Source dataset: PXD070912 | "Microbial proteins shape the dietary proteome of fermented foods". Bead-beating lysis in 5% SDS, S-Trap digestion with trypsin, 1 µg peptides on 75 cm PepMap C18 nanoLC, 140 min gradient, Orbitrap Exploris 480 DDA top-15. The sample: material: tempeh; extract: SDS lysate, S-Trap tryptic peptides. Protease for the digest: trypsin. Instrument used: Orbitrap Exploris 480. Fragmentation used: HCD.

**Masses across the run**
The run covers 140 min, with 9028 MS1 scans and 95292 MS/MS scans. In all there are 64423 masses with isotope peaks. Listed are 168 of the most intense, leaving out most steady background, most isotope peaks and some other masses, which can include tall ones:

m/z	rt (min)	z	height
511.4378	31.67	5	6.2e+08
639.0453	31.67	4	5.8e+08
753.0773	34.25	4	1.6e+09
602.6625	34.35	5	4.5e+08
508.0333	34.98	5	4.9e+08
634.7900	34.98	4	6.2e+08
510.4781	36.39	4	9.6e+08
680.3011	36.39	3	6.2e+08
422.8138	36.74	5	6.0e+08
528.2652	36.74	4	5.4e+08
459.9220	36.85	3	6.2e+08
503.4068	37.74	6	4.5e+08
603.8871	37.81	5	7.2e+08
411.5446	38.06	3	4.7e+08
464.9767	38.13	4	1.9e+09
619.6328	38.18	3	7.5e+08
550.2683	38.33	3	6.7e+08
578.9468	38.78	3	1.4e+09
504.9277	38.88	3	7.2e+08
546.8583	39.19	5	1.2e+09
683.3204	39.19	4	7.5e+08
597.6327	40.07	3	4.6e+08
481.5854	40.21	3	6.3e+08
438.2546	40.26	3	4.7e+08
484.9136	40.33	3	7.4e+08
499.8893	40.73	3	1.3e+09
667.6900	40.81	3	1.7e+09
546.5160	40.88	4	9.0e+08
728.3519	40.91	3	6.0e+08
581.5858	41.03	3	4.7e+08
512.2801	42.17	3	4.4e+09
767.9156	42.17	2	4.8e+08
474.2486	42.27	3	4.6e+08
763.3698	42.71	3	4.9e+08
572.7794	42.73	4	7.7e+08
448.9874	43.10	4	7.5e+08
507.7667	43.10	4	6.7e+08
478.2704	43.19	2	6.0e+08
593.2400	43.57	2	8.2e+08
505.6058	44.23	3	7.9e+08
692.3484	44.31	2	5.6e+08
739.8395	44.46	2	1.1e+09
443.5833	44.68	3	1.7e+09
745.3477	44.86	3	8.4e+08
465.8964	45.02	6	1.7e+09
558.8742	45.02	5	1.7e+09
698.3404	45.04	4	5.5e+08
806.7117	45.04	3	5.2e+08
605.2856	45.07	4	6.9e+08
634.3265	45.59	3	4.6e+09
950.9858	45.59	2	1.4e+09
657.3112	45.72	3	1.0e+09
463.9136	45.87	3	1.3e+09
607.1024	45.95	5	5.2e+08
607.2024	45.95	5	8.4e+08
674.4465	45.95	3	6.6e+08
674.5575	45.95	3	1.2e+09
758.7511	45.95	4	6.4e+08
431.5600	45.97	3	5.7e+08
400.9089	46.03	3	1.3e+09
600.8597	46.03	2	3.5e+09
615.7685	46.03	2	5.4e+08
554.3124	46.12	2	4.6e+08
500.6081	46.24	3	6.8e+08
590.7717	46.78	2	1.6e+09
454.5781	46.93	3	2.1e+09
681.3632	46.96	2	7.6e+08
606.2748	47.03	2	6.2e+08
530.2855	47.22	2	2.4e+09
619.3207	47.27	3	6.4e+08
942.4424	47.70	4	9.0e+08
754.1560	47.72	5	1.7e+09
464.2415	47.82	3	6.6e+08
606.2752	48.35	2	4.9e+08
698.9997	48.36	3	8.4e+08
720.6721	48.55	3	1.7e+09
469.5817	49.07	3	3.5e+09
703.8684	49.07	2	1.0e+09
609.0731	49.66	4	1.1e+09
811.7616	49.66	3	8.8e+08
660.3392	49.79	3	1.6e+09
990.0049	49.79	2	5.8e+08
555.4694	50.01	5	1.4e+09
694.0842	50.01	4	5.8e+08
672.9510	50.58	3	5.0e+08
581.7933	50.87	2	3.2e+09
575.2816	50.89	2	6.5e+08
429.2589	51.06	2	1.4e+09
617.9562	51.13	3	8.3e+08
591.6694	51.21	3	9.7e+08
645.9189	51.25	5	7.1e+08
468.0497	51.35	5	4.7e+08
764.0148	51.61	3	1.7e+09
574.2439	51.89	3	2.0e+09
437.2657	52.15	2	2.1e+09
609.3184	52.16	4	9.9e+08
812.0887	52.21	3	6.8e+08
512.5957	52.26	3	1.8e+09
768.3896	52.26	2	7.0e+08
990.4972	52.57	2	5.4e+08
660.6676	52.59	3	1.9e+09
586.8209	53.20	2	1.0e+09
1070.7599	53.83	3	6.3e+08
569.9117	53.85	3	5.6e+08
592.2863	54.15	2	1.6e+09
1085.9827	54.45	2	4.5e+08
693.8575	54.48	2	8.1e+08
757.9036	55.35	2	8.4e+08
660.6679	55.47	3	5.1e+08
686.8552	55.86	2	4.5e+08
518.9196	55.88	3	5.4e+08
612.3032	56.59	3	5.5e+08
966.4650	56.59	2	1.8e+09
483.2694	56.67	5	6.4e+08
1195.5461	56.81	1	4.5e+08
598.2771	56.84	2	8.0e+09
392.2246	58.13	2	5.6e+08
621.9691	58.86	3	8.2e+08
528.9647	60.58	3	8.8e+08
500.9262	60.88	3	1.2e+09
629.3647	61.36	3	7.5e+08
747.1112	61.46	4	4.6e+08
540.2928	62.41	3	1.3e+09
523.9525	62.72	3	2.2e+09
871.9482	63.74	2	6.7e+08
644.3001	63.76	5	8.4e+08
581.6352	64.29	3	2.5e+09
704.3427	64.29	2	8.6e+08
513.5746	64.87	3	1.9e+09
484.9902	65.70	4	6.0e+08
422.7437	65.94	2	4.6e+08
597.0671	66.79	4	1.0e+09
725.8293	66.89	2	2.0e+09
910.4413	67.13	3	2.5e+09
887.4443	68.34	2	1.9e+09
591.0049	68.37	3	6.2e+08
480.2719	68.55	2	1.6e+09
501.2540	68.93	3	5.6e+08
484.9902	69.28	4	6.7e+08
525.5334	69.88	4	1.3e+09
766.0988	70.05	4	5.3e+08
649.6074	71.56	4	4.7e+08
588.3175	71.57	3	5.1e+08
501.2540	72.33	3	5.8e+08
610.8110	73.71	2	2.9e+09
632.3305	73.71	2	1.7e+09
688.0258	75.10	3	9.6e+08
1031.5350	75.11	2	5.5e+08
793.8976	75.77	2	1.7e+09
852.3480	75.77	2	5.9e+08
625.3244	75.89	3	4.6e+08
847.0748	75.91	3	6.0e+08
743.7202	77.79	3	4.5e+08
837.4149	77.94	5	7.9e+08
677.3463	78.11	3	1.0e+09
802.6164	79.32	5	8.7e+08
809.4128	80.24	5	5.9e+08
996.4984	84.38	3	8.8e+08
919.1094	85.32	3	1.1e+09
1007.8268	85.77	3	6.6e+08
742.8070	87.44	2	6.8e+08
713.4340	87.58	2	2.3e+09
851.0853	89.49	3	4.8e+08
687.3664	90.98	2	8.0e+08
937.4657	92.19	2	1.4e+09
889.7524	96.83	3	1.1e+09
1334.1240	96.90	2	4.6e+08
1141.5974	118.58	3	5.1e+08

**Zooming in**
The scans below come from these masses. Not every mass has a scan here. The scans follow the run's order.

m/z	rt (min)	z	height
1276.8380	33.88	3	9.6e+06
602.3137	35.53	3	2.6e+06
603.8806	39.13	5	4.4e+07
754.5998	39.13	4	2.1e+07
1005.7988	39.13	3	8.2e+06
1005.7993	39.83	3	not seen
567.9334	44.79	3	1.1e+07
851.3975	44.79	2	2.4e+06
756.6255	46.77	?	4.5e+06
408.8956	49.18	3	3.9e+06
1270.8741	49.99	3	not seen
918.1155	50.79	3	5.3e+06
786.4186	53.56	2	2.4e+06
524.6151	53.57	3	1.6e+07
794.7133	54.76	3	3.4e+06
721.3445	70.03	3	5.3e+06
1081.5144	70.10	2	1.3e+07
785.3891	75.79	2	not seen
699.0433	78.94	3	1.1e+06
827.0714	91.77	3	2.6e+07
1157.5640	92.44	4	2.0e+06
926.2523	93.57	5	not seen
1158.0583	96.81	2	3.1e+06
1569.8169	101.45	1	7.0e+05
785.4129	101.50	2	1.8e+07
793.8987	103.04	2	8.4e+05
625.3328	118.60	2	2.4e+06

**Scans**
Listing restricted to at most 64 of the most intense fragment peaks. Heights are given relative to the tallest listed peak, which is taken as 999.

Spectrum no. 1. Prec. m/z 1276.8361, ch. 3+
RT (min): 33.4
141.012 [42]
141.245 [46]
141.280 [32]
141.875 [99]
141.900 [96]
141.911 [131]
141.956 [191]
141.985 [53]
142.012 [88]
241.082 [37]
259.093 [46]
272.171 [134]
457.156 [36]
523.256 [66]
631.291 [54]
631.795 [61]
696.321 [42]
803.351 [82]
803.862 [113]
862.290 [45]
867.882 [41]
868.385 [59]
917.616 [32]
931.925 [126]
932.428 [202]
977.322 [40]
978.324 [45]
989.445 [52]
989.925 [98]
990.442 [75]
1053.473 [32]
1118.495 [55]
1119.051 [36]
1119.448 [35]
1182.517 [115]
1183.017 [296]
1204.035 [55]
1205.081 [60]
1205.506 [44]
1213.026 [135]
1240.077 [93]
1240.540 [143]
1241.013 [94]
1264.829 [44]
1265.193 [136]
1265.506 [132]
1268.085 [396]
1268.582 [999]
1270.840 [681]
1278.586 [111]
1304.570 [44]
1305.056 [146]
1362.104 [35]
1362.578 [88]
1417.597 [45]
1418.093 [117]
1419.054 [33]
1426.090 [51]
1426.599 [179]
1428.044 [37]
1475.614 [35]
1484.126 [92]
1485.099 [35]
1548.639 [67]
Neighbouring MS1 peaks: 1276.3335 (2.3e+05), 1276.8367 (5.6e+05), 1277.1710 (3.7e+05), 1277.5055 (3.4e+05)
Labelled peaks: y2 = 272.17 | b4-18 = 457.16 | y9^2 = 523.26 | y11^2 = 631.29 | y11^2 13C = 631.80 | y14^2 = 803.86 | b7 = 862.29 | y15^2 = 868.39 | y16^2 = 932.43 | b8 = 977.32 | b8 13C = 978.32 | y17^2 = 989.93 | y19^2 = 1118.50 | y20^2 = 1183.02 | y21^2 = 1240.54 | precursor-18^3 = 1270.84 | y22^2 = 1305.06 | y23^2 = 1362.58 | y24-18^2 = 1417.60 | y24-17^2 = 1418.09 | y24^2 = 1426.60 | y25-17^2 = 1475.61 | y25^2 = 1484.13 | y26^2 = 1548.64
Assignment: ESEEEEEDQDEDEEQDKESQ(deam)ESEGSESQREPR
Estimated probability: 40%
Other contenders: ESEEEEEDQDEDEEQDKESQESEGSESQ(deam)REPR (30%)
The doubt is over which residue is modified.

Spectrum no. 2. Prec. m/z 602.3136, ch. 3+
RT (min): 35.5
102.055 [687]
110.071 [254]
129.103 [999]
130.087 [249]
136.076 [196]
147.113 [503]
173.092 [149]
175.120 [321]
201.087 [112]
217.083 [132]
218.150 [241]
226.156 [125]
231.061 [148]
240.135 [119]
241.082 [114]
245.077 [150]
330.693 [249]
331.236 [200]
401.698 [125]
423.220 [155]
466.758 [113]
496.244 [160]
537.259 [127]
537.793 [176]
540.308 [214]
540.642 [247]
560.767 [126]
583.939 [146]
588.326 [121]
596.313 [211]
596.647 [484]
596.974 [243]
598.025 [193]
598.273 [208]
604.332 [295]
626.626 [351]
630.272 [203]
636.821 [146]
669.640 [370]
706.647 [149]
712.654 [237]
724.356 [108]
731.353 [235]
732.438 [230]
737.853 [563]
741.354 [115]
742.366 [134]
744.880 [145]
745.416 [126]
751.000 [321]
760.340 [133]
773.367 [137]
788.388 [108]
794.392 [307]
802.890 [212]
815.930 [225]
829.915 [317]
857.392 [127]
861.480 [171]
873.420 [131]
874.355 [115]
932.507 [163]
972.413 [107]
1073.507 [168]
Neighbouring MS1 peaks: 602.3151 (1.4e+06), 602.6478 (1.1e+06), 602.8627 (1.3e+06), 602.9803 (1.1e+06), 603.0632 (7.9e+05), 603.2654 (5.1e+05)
Labelled peaks: E immonium = 102.06 | y1-18 = 129.10 | y1-17 = 130.09 | y1 = 147.11 | y2 = 218.15 | y3 = 331.24 | b7^2 = 401.70 | y9^2 = 466.76 | b10^2 = 537.26 | y11^2 = 537.79 | precursor-18^3 = 596.31 | y6 = 604.33 | b12^2 = 636.82 | b6 = 731.35 | b14^2 = 737.85 | b15^2 = 794.39 | b16^2 = 829.92 | b8 = 873.42 | y9 = 932.51 | b10 = 1073.51
Assignment: AREMKDAAAEKASDIAK
Estimated probability: 98%

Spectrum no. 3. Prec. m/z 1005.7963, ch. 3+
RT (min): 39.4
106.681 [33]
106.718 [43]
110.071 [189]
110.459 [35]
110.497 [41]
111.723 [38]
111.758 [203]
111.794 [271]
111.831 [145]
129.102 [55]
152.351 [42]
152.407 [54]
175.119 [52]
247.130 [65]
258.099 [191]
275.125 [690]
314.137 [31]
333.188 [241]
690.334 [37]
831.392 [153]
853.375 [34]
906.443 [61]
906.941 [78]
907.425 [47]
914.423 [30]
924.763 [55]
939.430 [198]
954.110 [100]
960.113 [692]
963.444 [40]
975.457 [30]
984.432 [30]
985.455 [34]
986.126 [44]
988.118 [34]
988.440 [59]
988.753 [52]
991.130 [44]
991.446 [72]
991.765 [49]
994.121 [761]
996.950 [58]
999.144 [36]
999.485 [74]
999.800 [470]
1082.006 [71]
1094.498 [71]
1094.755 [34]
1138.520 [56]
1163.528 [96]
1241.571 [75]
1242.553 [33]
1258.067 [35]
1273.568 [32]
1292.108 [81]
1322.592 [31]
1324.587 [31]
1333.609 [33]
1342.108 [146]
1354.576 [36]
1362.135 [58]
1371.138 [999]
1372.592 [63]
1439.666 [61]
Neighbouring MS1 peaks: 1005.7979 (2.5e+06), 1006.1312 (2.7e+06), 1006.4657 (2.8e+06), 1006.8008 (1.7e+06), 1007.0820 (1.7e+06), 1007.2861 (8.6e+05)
Labelled peaks: H immonium = 110.07 | y1 = 175.12 | a2 = 247.13 | b2 = 275.13 | b3-18 = 314.14 | y3 = 333.19 | b7 = 690.33 | y16^2 = 831.39 | y9 = 853.38 | y27^3 = 914.42 | y18^2 = 939.43 | y28^3 = 960.11 | y19-17^2 = 988.44 | y19^2 = 996.95 | precursor-18^3 = 999.80 | b20^2 = 1082.01 | y12-18 = 1094.50 | b11 = 1138.52 | y22^2 = 1163.53 | y24^2 = 1241.57 | y25^2 = 1292.11 | b26^2 = 1342.11 | y27-18^2 = 1362.14 | y27^2 = 1371.14 | y28^2 = 1439.67
Assignment: HHGTTGVYGIDTDRQQHGTTGGYAGDTGR
Estimated probability: 90%

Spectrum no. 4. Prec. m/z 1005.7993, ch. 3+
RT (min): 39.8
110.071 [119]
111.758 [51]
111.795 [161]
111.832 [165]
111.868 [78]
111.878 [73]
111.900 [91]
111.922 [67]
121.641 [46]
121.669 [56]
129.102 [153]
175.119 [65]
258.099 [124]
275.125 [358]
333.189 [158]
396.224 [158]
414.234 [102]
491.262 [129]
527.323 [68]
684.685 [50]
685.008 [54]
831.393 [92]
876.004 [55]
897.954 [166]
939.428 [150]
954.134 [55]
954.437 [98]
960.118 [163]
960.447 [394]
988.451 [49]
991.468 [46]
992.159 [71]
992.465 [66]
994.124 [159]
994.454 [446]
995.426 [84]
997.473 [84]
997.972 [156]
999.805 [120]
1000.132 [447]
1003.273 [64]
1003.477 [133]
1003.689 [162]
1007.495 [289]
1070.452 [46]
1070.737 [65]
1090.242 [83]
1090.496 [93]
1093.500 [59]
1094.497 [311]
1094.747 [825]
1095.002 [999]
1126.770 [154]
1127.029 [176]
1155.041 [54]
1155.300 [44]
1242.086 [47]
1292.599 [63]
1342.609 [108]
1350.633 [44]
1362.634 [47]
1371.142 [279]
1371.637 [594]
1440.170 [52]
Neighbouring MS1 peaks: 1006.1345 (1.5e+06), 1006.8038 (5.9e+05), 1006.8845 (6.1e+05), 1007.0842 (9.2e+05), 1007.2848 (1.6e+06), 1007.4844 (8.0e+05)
The same precursor as scan 3 and at about the same time. Recurring here: that scan's b2, y1, y3, y16^2, y18^2 and y27^2.
Labelled peaks: H immonium = 110.07 | y1 = 175.12 | b2 = 275.13 | y3 = 333.19 | y16^2 = 831.39 | y18^2 = 939.43 | y10 = 954.44 | y12-18 = 1094.50 | y26^2 = 1342.61 | y27^2 = 1371.14 | y27^2 13C = 1371.64
Assignment: HHGTTGVYGIDTDRQQHGTTGGYAGDTGR
Estimated probability: 90%

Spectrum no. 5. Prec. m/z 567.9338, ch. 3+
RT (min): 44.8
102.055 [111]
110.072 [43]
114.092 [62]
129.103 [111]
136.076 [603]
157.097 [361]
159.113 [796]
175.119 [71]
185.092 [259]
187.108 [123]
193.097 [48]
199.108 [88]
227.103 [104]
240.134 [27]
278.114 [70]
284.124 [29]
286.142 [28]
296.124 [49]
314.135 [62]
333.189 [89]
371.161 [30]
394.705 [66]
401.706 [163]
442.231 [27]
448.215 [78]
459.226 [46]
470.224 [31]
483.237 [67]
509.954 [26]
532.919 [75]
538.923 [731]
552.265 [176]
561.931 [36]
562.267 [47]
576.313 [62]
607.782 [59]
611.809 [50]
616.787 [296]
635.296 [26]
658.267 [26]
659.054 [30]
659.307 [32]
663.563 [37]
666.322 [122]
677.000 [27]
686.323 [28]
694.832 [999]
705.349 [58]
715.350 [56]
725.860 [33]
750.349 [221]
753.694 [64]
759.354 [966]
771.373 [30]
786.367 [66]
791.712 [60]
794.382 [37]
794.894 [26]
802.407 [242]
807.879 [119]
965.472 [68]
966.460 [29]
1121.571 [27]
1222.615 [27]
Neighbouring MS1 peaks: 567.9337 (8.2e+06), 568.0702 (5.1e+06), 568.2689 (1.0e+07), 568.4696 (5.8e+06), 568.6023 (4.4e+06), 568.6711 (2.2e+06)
Labelled peaks: E immonium = 102.06 | a2 = 157.10 | y1 = 175.12 | b2 = 185.09 | int(PE-28) = 199.11 | int(PE) = 227.10 | int(PEG) = 284.12 | a3 = 286.14 | b3-18 = 296.12 | b3 = 314.14 | b4 = 371.16 | y6^2 = 394.71 | a5 = 442.23 | y7^2 = 459.23 | b5 = 470.22 | y13^3 = 538.92 | y8^2 = 552.27 | precursor-18^3 = 561.93 | precursor-18^3 13C = 562.27 | y9-18^2 = 607.78 | y9^2 = 616.79 | y10^2 = 666.32 | y11-17^2 = 686.32 | y11^2 = 694.83 | y12-18^2 = 750.35 | y12^2 = 759.35 | y6-17 = 771.37 | y13^2 = 807.88
Assignment: SPEGVEWEQEEARR
Estimated probability: 99%
Likely also present: SVGGYNDDANKQHDITGVYPEKDTGR (5+), giving b2 = 187.11 | y3 = 333.19 | y4 = 448.22 | y5 = 576.31 | y6 = 705.35 | y7 = 802.41 | y8 = 965.47 | y11 = 1222.62

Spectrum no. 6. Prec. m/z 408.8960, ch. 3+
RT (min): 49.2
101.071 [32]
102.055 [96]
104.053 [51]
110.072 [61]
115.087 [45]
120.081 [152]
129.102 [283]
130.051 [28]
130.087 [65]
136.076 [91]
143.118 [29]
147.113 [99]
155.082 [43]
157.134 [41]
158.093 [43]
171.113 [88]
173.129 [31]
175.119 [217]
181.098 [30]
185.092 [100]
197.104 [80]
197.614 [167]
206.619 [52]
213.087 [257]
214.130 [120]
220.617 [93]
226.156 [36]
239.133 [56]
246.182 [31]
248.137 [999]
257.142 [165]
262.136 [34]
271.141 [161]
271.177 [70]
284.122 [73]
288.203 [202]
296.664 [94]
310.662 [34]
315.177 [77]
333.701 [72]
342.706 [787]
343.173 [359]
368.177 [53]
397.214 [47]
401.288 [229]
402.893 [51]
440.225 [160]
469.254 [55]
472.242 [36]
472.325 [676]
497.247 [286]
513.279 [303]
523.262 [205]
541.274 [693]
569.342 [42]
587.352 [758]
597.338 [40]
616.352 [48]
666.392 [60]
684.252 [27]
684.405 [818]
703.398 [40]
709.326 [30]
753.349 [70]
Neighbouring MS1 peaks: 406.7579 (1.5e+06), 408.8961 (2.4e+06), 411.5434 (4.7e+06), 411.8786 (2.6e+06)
Labelled peaks: E immonium = 102.06 | y1-17 = 158.09 | y1 = 175.12 | int(PD-28) = 185.09 | b2-17 = 197.10 | int(PD) = 213.09 | b2 = 214.13 | b4^2 = 220.62 | b5-18^2 = 262.14 | b5^2 = 271.14 | y2-17 = 271.18 | int(PDA) = 284.12 | y2 = 288.20 | b6-18^2 = 310.66 | a3 = 315.18 | y6-18^2 = 333.70 | y6^2 = 342.71 | b3 = 343.17 | b7-18^2 = 368.18 | y3 = 401.29 | precursor-18^3 = 402.89 | b4 = 440.23 | y4 = 472.33 | a5 = 513.28 | b5-18 = 523.26 | b5 = 541.27 | y5-18 = 569.34 | y5 = 587.35 | y6-18 = 666.39 | y6 = 684.41 | b7 = 753.35
Assignment: GREPTPDALLR
Estimated probability: 99%

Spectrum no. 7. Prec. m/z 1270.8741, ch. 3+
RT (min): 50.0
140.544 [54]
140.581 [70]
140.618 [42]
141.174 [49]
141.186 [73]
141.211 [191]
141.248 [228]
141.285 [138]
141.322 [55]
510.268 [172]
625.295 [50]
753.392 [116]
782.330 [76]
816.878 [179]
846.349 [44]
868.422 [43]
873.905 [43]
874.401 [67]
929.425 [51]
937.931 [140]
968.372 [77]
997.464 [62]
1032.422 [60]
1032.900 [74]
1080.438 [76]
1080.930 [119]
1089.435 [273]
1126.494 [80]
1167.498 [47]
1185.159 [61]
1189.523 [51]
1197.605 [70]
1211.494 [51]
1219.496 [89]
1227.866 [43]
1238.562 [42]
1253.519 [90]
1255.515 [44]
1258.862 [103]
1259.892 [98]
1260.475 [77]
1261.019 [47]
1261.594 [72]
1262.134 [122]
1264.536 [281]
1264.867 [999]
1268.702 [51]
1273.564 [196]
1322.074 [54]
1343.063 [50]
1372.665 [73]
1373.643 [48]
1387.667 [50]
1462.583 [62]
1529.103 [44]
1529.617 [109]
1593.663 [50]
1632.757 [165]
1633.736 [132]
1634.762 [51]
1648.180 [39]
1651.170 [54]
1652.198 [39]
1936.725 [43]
Labelled peaks: y4 = 510.27 | y5 = 625.30 | y6 = 753.39 | b6 = 782.33 | y13^2 = 816.88 | b13^2 = 846.35 | y7 = 868.42 | y14^2 = 873.91 | y14^2 13C = 874.40 | y15-18^2 = 929.43 | b15^2 = 968.37 | y8 = 997.46 | b16^2 = 1032.90 | b17-18^2 = 1080.93 | y9 = 1126.49 | b9 = 1167.50 | y28^3 = 1185.16 | y19^2 = 1189.52 | b20-17^2 = 1261.02 | precursor-18^3 = 1264.87 | y10 = 1273.56 | b21^2 = 1343.06 | y11 = 1372.67 | b24^2 = 1529.62 | b25^2 = 1593.66 | y13 = 1632.76 | y26^2 = 1648.18 | b26^2 = 1651.17
Assignment: EKEEEHQEQHEEEEDENPYVFEEDKDFSTR
Estimated probability: 99%

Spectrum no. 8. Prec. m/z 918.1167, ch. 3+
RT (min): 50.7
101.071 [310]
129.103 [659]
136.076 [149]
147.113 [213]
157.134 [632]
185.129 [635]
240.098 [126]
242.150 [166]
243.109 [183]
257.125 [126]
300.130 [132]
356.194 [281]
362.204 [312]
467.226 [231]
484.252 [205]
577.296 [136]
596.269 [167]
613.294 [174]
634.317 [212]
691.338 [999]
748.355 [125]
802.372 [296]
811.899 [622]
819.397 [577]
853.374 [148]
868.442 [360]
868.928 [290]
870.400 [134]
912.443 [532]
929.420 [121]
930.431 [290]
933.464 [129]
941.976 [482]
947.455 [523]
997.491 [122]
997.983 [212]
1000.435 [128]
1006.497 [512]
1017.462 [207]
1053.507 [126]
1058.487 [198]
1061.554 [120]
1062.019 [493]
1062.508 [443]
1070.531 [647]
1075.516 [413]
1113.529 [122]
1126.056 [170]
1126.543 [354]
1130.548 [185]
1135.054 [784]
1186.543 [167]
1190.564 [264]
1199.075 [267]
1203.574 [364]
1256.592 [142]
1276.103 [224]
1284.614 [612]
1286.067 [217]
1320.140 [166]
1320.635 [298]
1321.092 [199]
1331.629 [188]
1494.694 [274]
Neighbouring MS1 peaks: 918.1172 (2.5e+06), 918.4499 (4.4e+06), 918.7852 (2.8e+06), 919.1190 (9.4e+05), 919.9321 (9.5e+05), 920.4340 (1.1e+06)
Labelled peaks: Q immonium = 101.07 | y1-18 = 129.10 | Y immonium = 136.08 | y1 = 147.11 | a2 = 157.13 | b2 = 185.13 | b3 = 242.15 | int(NQ) = 243.11 | int(QQ) = 257.13 | int(GNQ) = 300.13 | b4 = 356.19 | y3 = 362.20 | b5-17 = 467.23 | b5 = 484.25 | y5 = 577.30 | b6-17 = 596.27 | b6 = 613.29 | y6 = 634.32 | y7 = 691.34 | y8-17 = 802.37 | y14^2 = 811.90 | y8 = 819.40 | b8-17 = 853.37 | y15^2 = 868.44 | b8 = 870.40 | precursor-17^3 = 912.44 | y9-17 = 930.43 | y16-17^2 = 933.46 | y16^2 = 941.98 | y9 = 947.46 | y17-18^2 = 997.49 | y17-17^2 = 997.98 | b9-17 = 1000.44 | y17^2 = 1006.50 | b9 = 1017.46 | y10-17 = 1058.49 | y18-17^2 = 1062.02 | y18^2 = 1070.53 | y10 = 1075.52 | b10-17 = 1113.53 | y19-17^2 = 1126.54 | b10 = 1130.55 | y19^2 = 1135.05 | y11-17 = 1186.54 | y20-17^2 = 1190.56 | y20^2 = 1199.08 | y11 = 1203.57 | y22-17^2 = 1276.10 | y22^2 = 1284.61 | y23^2 = 1320.14 | y23^2 13C = 1320.64 | y12 = 1331.63 | y13 = 1494.69
Assignment: LAGNQEQEFLKYQQQQQGGSQSQK
Estimated probability: 99%

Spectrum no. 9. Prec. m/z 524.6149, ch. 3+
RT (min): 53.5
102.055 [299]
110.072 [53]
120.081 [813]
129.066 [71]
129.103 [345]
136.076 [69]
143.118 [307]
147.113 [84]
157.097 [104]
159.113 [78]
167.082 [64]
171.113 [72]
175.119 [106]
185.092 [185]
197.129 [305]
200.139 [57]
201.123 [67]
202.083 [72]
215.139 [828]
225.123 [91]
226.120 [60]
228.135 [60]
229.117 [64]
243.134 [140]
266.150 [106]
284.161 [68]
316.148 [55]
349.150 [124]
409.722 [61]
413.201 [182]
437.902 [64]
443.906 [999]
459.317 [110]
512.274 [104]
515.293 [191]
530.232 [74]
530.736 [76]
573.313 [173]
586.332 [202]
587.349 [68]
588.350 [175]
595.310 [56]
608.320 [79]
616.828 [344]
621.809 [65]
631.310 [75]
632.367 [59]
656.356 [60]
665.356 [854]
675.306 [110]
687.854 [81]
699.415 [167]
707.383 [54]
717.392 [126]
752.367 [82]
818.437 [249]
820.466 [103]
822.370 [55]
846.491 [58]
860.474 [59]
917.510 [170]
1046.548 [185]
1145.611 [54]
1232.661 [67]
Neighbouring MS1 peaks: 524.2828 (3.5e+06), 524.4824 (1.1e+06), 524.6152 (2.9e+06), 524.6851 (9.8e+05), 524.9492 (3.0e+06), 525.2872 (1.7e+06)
Labelled peaks: a1 = 102.06 | y1-18 = 129.10 | y1 = 147.11 | a2 = 215.14 | b2-18 = 225.12 | b2 = 243.13 | int(PSV-18) = 266.15 | int(PSV) = 284.16 | int(SVE) = 316.15 | y7^2 = 409.72 | int(PSVE) = 413.20 | y12^3 = 443.91 | int(PSVEV) = 512.27 | y10^2 = 573.31 | y5 = 588.35 | y11-17^2 = 608.32 | y11^2 = 616.83 | y12-18^2 = 656.36 | y12^2 = 665.36 | y6 = 717.39 | y7 = 818.44 | y8 = 917.51 | y9 = 1046.55 | y10 = 1145.61 | y11 = 1232.66
Assignment: ELPSVEVTEEGVRK
Estimated probability: 99%

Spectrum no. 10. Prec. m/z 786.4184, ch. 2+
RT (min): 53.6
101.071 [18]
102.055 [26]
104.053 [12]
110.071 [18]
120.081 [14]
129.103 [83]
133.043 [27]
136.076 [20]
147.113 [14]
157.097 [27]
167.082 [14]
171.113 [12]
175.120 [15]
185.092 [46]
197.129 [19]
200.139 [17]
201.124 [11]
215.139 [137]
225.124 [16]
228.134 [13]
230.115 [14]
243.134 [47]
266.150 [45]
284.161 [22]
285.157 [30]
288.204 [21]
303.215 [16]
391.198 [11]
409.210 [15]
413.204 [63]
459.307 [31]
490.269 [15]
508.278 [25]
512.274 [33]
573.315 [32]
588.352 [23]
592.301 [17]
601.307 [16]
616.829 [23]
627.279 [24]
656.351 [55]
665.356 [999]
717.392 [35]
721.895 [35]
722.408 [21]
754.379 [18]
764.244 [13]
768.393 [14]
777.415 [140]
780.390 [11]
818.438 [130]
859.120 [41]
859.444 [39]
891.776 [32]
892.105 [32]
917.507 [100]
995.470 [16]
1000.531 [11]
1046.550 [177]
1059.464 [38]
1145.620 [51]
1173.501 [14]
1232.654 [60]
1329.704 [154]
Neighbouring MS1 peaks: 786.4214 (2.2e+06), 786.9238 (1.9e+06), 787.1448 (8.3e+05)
The same neutral mass as scan 9, in a different charge state and at about the same time. Shared peaks include scan 9's y7, y8, y9, y10, y10^2, y11, y11^2 and y12^2.
Labelled peaks: a1 = 102.06 | y1-18 = 129.10 | y1 = 147.11 | int(GV) = 157.10 | int(PS-18) = 167.08 | int(PS) = 185.09 | int(VT) = 201.12 | a2 = 215.14 | b2-18 = 225.12 | b2 = 243.13 | int(PSV-18) = 266.15 | int(PSV) = 284.16 | y2 = 303.22 | b4-18 = 409.21 | int(PSVE) = 413.20 | y4 = 459.31 | b5-18 = 508.28 | int(PSVEV) = 512.27 | y10^2 = 573.32 | y5 = 588.35 | y11^2 = 616.83 | y12-18^2 = 656.35 | y12^2 = 665.36 | y6 = 717.39 | y13^2 = 721.90 | precursor-18^2 = 777.42 | y7 = 818.44 | y8 = 917.51 | y9 = 1046.55 | y10 = 1145.62 | y11 = 1232.65 | y12 = 1329.70
Assignment: ELPSVEVTEEGVRK
Estimated probability: 99%

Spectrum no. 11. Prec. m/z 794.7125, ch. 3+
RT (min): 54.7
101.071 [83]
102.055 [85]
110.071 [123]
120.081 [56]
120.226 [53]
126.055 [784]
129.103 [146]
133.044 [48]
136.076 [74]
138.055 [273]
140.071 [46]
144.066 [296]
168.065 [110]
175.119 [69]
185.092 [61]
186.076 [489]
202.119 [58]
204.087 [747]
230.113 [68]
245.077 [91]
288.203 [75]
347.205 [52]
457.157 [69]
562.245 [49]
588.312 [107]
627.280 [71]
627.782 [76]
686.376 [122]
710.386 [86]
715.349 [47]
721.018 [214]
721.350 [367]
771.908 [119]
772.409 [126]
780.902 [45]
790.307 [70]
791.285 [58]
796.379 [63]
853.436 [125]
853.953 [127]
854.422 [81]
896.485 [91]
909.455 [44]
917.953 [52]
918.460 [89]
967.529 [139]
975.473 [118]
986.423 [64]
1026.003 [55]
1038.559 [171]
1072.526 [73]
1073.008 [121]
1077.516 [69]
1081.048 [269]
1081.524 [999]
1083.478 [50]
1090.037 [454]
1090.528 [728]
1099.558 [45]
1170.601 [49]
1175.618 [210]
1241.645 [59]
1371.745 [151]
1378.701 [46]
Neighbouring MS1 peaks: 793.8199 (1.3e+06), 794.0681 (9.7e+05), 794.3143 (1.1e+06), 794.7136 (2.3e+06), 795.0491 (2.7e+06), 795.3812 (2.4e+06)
Labelled peaks: a1 = 101.07 | E immonium = 102.06 | H immonium = 110.07 | Y immonium = 136.08 | ox HexNAc fragment = 138.06 | ox HexNAc fragment = 144.07 | ox HexNAc-2H2O = 168.07 | y1 = 175.12 | ox HexNAc-H2O = 186.08 | a2 = 202.12 | ox HexNAc = 204.09 | b2 = 230.11 | int(DE) = 245.08 | y3 = 347.21 | b4-17 = 457.16 | b10-18^2 = 562.25 | y11^2 = 588.31 | y13^2 = 686.38 | y6 = 710.39 | y15^2 = 771.91 | y15^2 13C = 772.41 | b7-18 = 790.31 | b7-17 = 791.29 | y16^2 = 853.44 | y8 = 896.49 | y17-17^2 = 909.46 | y17^2 = 917.95 | y17^2 13C = 918.46 | y9 = 967.53 | y18^2 = 975.47 | b9-18 = 986.42 | y19^2 = 1026.00 | y10 = 1038.56 | Y0^2 = 1090.04 | y11 = 1175.62 | y13 = 1371.75
Assignment: QTDEYGNPVHAASVTYVATR plus O-linked sugar of composition HexNAc1 (+203.079 Da), site not determined
Estimated probability: 90%

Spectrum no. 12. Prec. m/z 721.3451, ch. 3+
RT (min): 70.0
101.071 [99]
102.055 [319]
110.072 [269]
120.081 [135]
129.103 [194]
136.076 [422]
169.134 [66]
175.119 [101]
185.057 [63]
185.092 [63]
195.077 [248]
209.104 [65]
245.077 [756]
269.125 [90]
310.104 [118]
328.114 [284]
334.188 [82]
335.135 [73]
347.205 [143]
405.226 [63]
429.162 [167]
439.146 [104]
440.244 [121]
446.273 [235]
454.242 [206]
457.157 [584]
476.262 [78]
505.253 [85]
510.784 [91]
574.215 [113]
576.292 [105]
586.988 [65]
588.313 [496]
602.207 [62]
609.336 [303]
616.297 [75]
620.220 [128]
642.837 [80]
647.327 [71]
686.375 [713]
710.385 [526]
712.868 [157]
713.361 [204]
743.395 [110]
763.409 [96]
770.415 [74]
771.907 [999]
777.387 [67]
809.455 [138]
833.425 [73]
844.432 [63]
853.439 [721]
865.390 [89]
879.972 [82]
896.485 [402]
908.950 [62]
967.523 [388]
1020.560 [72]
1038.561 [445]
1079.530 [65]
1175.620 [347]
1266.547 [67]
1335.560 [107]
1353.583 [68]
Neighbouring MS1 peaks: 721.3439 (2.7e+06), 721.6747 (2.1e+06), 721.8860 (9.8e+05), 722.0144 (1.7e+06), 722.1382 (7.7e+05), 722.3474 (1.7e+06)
Labelled peaks: Q immonium = 101.07 | E immonium = 102.06 | H immonium = 110.07 | Y immonium = 136.08 | y1 = 175.12 | a2 = 185.09 | b2-18 = 195.08 | int(HA) = 209.10 | int(DE) = 245.08 | int(GNP) = 269.13 | b3-18 = 310.10 | b3 = 328.11 | int(PVH) = 334.19 | int(YGN) = 335.14 | y3 = 347.21 | y7^2 = 405.23 | a4 = 429.16 | b4-18 = 439.15 | y4 = 446.27 | b4 = 457.16 | int(PVHAA) = 476.26 | y10-18^2 = 510.78 | y11^2 = 588.31 | b5-18 = 602.21 | y5 = 609.34 | b5 = 620.22 | y13^2 = 686.38 | y6 = 710.39 | y14^2 = 743.40 | y15^2 = 771.91 | y7 = 809.46 | y16-18^2 = 844.43 | y16^2 = 853.44 | y8 = 896.49 | y17-18^2 = 908.95 | y9 = 967.52 | y10 = 1038.56 | y11 = 1175.62 | b12 = 1266.55 | b13-18 = 1335.56 | b13 = 1353.58
Assignment: (pyro)-QTDEYGNPVHAASVTYVATR
Estimated probability: 99%

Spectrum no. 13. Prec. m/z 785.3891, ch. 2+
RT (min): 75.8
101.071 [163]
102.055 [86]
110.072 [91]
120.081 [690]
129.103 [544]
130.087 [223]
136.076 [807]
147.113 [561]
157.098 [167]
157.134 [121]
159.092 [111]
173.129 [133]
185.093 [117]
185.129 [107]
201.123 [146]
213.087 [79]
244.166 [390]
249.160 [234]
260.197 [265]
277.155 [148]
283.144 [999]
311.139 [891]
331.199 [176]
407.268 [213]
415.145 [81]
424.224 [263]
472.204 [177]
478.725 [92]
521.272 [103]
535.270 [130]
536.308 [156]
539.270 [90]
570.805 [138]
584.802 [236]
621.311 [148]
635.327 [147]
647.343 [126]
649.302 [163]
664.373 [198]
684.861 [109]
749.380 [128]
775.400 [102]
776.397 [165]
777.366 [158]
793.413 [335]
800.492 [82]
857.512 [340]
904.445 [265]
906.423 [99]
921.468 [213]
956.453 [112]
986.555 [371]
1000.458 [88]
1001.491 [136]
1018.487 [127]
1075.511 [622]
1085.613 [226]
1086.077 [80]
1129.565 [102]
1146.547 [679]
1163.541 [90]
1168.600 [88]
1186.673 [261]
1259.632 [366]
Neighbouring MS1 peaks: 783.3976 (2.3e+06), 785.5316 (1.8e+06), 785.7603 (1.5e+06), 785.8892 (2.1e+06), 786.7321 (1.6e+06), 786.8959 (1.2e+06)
Labelled peaks: Q immonium = 101.07 | E immonium = 102.06 | F immonium = 120.08 | y1-18 = 129.10 | y1-17 = 130.09 | Y immonium = 136.08 | y1 = 147.11 | int(LA-28) = 157.13 | int(LA) = 185.13 | int(YL-28) = 249.16 | y2 = 260.20 | int(YL) = 277.16 | a2 = 283.14 | b2 = 311.14 | y3 = 407.27 | b3 = 424.22 | y4 = 536.31 | y11-18^2 = 621.31 | y5-17 = 647.34 | b6 = 649.30 | y5 = 664.37 | y6-18 = 775.40 | y6-17 = 776.40 | b7 = 777.37 | y6 = 793.41 | y7-17 = 904.45 | y7 = 921.47 | y8 = 1018.49 | y9 = 1075.51 | y10 = 1146.55 | y11 = 1259.63
Assignment: FYLAGN(-nh3)QEQEFLK
Estimated probability: 70%

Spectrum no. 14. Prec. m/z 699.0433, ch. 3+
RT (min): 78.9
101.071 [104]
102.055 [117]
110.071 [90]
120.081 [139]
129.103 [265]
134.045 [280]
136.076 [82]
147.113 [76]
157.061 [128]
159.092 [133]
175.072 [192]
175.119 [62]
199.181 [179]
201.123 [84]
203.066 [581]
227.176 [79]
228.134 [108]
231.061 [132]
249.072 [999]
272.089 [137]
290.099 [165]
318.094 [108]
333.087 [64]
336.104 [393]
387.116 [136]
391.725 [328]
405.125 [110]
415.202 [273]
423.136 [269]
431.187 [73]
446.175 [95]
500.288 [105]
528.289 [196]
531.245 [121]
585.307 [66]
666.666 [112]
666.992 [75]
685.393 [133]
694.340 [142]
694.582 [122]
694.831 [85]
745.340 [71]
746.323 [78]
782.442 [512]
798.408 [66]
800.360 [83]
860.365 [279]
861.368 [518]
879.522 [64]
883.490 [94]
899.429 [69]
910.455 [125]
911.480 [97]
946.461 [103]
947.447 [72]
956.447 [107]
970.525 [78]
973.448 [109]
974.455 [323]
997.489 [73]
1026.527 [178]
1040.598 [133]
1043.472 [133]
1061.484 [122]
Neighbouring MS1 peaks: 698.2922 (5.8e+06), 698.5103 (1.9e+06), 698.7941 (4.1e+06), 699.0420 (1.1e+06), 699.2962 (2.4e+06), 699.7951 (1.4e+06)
Labelled peaks: Q immonium = 101.07 | E immonium = 102.06 | H immonium = 110.07 | F immonium = 120.08 | y1-18 = 129.10 | y1 = 147.11 | a2 = 199.18 | y2-17 = 201.12 | b2 = 227.18 | y7^2 = 391.73 | y6 = 685.39 | y7 = 782.44 | b7 = 798.41 | y8 = 883.49 | y9 = 970.53 | b9 = 1026.53
Assignment: LIETHFGIDVSTPPEQLAK
Estimated probability: 90%
Likely also present: LGPM(ox)IGC(cam)DLSSDD (2+), giving y1 = 134.05 | y2 = 249.07 | y3 = 336.10 | b4 = 415.20 | y4 = 423.14 | b5 = 528.29 | b6 = 585.31 | b7 = 745.34 | b8 = 860.37 | b9 = 973.45

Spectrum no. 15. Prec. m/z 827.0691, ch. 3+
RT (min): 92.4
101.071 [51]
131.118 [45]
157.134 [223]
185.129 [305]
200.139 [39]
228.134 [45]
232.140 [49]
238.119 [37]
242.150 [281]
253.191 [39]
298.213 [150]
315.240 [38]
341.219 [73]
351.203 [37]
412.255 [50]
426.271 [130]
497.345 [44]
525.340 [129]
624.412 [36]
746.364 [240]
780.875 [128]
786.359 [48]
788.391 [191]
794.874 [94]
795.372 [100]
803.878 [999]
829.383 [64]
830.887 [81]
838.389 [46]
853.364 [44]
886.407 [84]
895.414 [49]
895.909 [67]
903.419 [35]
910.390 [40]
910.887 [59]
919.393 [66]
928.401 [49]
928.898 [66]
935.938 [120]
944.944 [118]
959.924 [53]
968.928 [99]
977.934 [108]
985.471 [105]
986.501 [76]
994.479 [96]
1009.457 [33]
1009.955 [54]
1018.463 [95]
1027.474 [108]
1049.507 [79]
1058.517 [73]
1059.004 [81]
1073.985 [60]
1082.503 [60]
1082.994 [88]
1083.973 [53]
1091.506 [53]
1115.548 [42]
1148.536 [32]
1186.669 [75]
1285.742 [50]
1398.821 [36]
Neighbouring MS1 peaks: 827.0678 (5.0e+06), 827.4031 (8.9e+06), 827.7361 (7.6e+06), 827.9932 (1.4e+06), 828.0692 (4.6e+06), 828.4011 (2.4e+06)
Labelled peaks: no assignments
Assignment: no reliable match

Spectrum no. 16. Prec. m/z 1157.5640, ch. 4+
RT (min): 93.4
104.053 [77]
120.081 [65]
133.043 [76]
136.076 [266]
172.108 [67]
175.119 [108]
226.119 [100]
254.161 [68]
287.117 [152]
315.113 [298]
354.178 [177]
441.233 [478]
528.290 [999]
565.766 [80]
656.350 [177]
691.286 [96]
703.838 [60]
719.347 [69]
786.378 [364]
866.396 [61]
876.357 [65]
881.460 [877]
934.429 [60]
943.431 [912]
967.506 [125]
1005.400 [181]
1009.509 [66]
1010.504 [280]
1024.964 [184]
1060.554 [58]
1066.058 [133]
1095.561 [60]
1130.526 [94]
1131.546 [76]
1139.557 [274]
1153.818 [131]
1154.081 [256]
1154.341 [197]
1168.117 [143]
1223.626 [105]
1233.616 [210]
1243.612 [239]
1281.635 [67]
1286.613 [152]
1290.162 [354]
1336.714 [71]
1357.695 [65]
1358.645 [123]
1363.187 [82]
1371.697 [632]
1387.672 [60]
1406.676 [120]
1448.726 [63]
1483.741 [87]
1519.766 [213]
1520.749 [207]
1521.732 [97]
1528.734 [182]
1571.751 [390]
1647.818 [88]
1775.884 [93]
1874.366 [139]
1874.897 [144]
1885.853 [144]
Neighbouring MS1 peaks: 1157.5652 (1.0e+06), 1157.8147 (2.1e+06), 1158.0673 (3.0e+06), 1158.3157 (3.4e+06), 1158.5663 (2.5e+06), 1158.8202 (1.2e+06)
Labelled peaks: M immonium = 104.05 | F immonium = 120.08 | C(cam) immonium = 133.04 | Y immonium = 136.08 | y1 = 175.12 | int(PQ) = 226.12 | b2 = 254.16 | int(PGC(cam)) = 315.11 | int(PQQ) = 354.18 | y7^2 = 441.23 | y4 = 528.29 | b10^2 = 565.77 | y5 = 656.35 | b12^2 = 703.84 | b6 = 719.35 | y13^2 = 786.38 | y14^2 = 866.40 | y7 = 881.46 | y16-18^2 = 934.43 | y16^2 = 943.43 | b18^2 = 1009.51 | y8 = 1010.50 | y17^2 = 1024.96 | b19^2 = 1066.06 | b10 = 1130.53 | y9 = 1139.56 | b22^2 = 1233.62 | b11 = 1243.61 | b23-17^2 = 1281.64 | y10 = 1286.61 | b23^2 = 1290.16 | b24-17^2 = 1363.19 | b24^2 = 1371.70 | y11 = 1387.67 | b12 = 1406.68 | b26^2 = 1448.73 | b13 = 1519.77 | b27^2 = 1528.73 | y13 = 1571.75 | b14 = 1647.82 | b15 = 1775.88 | y16 = 1885.85
Assignment: RPSYTNGPQEIYIQQGKGIFGMIYPGC(cam)PSTFEEPQQPQQR
Estimated probability: 98%

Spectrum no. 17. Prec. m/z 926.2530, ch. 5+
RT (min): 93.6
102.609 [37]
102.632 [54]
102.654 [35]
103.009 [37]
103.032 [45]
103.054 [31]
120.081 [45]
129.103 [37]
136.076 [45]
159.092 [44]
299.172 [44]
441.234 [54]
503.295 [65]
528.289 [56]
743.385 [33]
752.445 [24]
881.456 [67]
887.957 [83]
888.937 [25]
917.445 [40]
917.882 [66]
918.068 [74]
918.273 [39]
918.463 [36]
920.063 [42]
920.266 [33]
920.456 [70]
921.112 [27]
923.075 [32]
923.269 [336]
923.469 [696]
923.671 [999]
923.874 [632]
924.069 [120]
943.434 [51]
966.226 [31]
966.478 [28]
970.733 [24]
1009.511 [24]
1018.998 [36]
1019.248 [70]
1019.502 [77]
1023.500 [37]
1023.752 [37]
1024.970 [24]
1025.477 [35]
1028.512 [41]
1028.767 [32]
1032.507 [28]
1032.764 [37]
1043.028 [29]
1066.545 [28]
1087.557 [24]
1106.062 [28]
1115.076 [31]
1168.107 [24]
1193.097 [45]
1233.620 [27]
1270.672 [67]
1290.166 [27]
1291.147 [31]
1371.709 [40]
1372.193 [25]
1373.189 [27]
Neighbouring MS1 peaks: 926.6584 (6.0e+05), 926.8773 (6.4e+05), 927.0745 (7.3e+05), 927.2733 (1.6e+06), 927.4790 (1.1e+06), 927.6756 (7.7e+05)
The same neutral mass as scan 16, at another charge and at about the same time. The peaks in common include that scan's b22^2, b23^2, b24^2, y4, y7, y7^2, y16^2 and y17^2.
Labelled peaks: F immonium = 120.08 | Y immonium = 136.08 | y7^2 = 441.23 | y4 = 528.29 | y7 = 881.46 | y16^2 = 943.43 | b18^2 = 1009.51 | b27^3 = 1019.50 | y17^2 = 1024.97 | y17^2 13C = 1025.48 | b21^2 = 1168.11 | b22^2 = 1233.62 | b23^2 = 1290.17 | b24^2 = 1371.71
Assignment: RPSYTNGPQEIYIQQGKGIFGMIYPGC(cam)PSTFEEPQQPQQR
Estimated probability: 60%

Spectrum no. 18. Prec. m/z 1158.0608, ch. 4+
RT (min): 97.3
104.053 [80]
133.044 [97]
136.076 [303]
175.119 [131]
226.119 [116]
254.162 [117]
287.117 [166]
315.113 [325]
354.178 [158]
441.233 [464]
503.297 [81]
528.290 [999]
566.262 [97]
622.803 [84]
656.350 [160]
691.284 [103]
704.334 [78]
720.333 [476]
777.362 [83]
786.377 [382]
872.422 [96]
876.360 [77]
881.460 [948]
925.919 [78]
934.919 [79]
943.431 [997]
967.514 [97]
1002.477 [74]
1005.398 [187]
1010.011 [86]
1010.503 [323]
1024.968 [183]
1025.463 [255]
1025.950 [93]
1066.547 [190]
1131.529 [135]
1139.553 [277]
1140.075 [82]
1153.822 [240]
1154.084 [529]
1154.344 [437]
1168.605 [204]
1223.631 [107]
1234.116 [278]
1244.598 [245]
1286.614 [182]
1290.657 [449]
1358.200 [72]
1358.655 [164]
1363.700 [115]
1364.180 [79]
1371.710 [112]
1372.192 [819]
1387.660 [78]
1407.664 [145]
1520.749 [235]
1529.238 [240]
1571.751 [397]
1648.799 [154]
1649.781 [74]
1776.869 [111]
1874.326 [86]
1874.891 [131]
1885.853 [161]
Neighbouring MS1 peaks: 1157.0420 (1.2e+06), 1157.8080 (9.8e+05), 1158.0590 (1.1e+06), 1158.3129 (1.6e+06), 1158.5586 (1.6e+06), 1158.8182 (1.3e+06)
Labelled peaks: M immonium = 104.05 | C(cam) immonium = 133.04 | Y immonium = 136.08 | y1 = 175.12 | int(PQ) = 226.12 | b2 = 254.16 | int(PGC(cam)) = 315.11 | int(PQQ) = 354.18 | y7^2 = 441.23 | y4 = 528.29 | b10^2 = 566.26 | b11^2 = 622.80 | y5 = 656.35 | b12^2 = 704.33 | b6 = 720.33 | b7 = 777.36 | y13^2 = 786.38 | y7 = 881.46 | y16-17^2 = 934.92 | y16^2 = 943.43 | b9 = 1002.48 | b18^2 = 1010.01 | y8 = 1010.50 | y17^2 = 1024.97 | y17^2 13C = 1025.46 | b19^2 = 1066.55 | b10 = 1131.53 | y9 = 1139.55 | b20^2 = 1140.08 | b21^2 = 1168.61 | b22^2 = 1234.12 | b11 = 1244.60 | y10 = 1286.61 | b23^2 = 1290.66 | b24^2 = 1372.19 | y11 = 1387.66 | b12 = 1407.66 | b13 = 1520.75 | b27^2 = 1529.24 | y13 = 1571.75 | b14 = 1648.80 | b15 = 1776.87 | y16 = 1885.85
Assignment: RPSYTN(deam)GPQEIYIQQGKGIFGMIYPGC(cam)PSTFEEPQQPQQR with an M+1 precursor
Estimated probability: 90%

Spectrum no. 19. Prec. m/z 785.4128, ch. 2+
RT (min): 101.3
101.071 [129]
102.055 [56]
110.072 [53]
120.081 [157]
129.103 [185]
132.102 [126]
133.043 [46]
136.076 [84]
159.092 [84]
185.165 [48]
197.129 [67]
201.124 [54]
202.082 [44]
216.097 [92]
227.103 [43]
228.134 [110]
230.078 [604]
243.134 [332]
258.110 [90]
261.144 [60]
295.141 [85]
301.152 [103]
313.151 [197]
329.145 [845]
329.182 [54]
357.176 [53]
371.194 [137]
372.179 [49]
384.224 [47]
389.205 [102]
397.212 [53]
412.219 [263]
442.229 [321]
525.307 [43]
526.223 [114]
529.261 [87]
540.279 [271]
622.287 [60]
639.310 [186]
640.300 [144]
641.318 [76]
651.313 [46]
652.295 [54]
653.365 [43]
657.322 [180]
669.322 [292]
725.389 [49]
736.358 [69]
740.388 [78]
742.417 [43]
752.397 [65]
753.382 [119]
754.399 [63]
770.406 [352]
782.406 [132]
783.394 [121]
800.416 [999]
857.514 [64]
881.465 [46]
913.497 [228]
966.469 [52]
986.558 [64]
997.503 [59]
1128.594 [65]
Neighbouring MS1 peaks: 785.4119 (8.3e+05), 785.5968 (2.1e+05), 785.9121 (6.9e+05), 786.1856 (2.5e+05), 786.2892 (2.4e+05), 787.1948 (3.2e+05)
Labelled peaks: Q immonium = 101.07 | E immonium = 102.06 | y1 = 132.10 | int(IS) = 201.12 | a2 = 202.08 | int(SQ) = 216.10 | int(QV) = 228.13 | b2 = 230.08 | y2-18 = 243.13 | int(QE) = 258.11 | y2 = 261.14 | int(PSQ-18) = 295.14 | a3 = 301.15 | int(PSQ) = 313.15 | b3 = 329.15 | int(ISQ) = 329.18 | int(VQE) = 357.18 | y3-18 = 371.19 | y3-17 = 372.18 | y3 = 389.21 | int(PSQV) = 412.22 | b4 = 442.23 | b5 = 529.26 | int(PSQVQ) = 540.28 | b6-18 = 639.31 | b6-17 = 640.30 | b6 = 657.32 | int(PSQVQE) = 669.32 | b7-18 = 752.40 | b7-17 = 753.38 | b7 = 770.41 | y7-18 = 782.41 | y7-17 = 783.39 | y7 = 800.42 | y8 = 913.50 | y10 = 1128.59
Assignment: DNVISQIPSQVQEL
Estimated probability: 99%

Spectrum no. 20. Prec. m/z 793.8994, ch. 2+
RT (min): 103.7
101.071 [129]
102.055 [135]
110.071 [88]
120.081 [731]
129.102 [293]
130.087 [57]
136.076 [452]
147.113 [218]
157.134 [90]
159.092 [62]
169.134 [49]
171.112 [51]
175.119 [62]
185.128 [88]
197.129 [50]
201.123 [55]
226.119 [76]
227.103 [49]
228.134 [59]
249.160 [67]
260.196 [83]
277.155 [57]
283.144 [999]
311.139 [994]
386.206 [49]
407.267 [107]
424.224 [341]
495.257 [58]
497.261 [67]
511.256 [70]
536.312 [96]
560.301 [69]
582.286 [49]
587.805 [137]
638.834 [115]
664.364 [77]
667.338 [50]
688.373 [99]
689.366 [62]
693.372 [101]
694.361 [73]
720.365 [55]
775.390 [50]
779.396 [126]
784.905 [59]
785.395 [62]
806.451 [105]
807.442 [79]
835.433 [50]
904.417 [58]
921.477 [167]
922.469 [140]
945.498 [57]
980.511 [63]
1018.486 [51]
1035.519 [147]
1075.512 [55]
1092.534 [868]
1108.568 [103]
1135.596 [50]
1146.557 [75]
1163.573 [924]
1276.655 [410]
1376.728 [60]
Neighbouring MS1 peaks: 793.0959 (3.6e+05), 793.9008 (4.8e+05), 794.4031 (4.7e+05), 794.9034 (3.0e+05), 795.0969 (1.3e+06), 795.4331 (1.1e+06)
Labelled peaks: Q immonium = 101.07 | E immonium = 102.06 | F immonium = 120.08 | y1-18 = 129.10 | y1-17 = 130.09 | Y immonium = 136.08 | y1 = 147.11 | int(LA-28) = 157.13 | int(LA) = 185.13 | int(YL-28) = 249.16 | y2 = 260.20 | int(YL) = 277.16 | a2 = 283.14 | b2 = 311.14 | y3 = 407.27 | b3 = 424.22 | b4 = 495.26 | y4 = 536.31 | y10^2 = 582.29 | y11^2 = 638.83 | y5 = 664.36 | y12^2 = 720.37 | y6-18 = 775.39 | precursor-18^2 = 784.91 | precursor-17^2 = 785.40 | y7 = 921.48 | y8-17 = 1018.49 | y8 = 1035.52 | y9-17 = 1075.51 | y9 = 1092.53 | y10-17 = 1146.56 | y10 = 1163.57 | y11 = 1276.66
Assignment: FYLAGNQEQEFLK
Estimated probability: 99%

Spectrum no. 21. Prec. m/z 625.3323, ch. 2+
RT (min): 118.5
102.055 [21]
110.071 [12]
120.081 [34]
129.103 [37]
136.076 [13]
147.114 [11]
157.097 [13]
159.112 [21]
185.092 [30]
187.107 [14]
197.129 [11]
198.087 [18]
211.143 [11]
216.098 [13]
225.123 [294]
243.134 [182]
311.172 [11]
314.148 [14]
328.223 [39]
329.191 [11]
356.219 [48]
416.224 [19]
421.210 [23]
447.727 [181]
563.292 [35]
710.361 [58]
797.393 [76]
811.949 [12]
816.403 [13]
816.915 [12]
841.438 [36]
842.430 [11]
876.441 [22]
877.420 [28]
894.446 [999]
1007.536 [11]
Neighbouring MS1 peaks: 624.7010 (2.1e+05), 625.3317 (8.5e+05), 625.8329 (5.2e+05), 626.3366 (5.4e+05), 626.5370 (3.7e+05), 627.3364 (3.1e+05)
Labelled peaks: a1 = 102.06 | F immonium = 120.08 | int(PS-28) = 157.10 | int(PS) = 185.09 | int(IP) = 211.14 | b2-18 = 225.12 | b2 = 243.13 | a3 = 328.22 | y3 = 329.19 | b3 = 356.22 | y4 = 416.22 | y8^2 = 447.73 | y5 = 563.29 | y6 = 710.36 | y7 = 797.39 | y8-18 = 876.44 | y8-17 = 877.42 | y8 = 894.45 | y9 = 1007.54
Assignment: (ac)-SLIPSFFSGPR
Estimated probability: 99%

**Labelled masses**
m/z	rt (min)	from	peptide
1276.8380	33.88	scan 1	ESEEEEEDQDEDEEQDKESQ(deam)ESEGSESQREPR (only a guess)
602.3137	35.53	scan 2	AREMKDAAAEKASDIAK
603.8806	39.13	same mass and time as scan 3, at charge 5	HHGTTGVYGIDTDRQQHGTTGGYAGDTGR
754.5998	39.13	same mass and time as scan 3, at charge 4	HHGTTGVYGIDTDRQQHGTTGGYAGDTGR
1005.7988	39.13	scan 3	HHGTTGVYGIDTDRQQHGTTGGYAGDTGR
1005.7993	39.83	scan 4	HHGTTGVYGIDTDRQQHGTTGGYAGDTGR
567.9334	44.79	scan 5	SPEGVEWEQEEARR
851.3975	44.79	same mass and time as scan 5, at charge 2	SPEGVEWEQEEARR
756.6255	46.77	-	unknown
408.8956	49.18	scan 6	GREPTPDALLR
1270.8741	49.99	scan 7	EKEEEHQEQHEEEEDENPYVFEEDKDFSTR
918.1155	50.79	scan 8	LAGNQEQEFLKYQQQQQGGSQSQK
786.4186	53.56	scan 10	ELPSVEVTEEGVRK
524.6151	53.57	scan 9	ELPSVEVTEEGVRK
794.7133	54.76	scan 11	QTDEYGNPVHAASVTYVATR and O-linked sugar of composition HexNAc1 (+203.079 Da), position not fixed by the fragments
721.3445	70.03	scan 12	(pyro)-QTDEYGNPVHAASVTYVATR
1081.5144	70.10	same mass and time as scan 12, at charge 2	(pyro)-QTDEYGNPVHAASVTYVATR
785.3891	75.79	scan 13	FYLAGN(-nh3)QEQEFLK (uncertain)
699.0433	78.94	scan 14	LIETHFGIDVSTPPEQLAK
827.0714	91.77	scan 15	unknown
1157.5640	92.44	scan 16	RPSYTNGPQEIYIQQGKGIFGMIYPGC(cam)PSTFEEPQQPQQR
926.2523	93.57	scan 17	RPSYTNGPQEIYIQQGKGIFGMIYPGC(cam)PSTFEEPQQPQQR (uncertain)
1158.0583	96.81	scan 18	RPSYTN(deam)GPQEIYIQQGKGIFGMIYPGC(cam)PSTFEEPQQPQQR with an M+1 precursor
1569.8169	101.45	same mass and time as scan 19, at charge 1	DNVISQIPSQVQEL
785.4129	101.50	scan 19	DNVISQIPSQVQEL
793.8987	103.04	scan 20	FYLAGNQEQEFLK
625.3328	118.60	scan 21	(ac)-SLIPSFFSGPR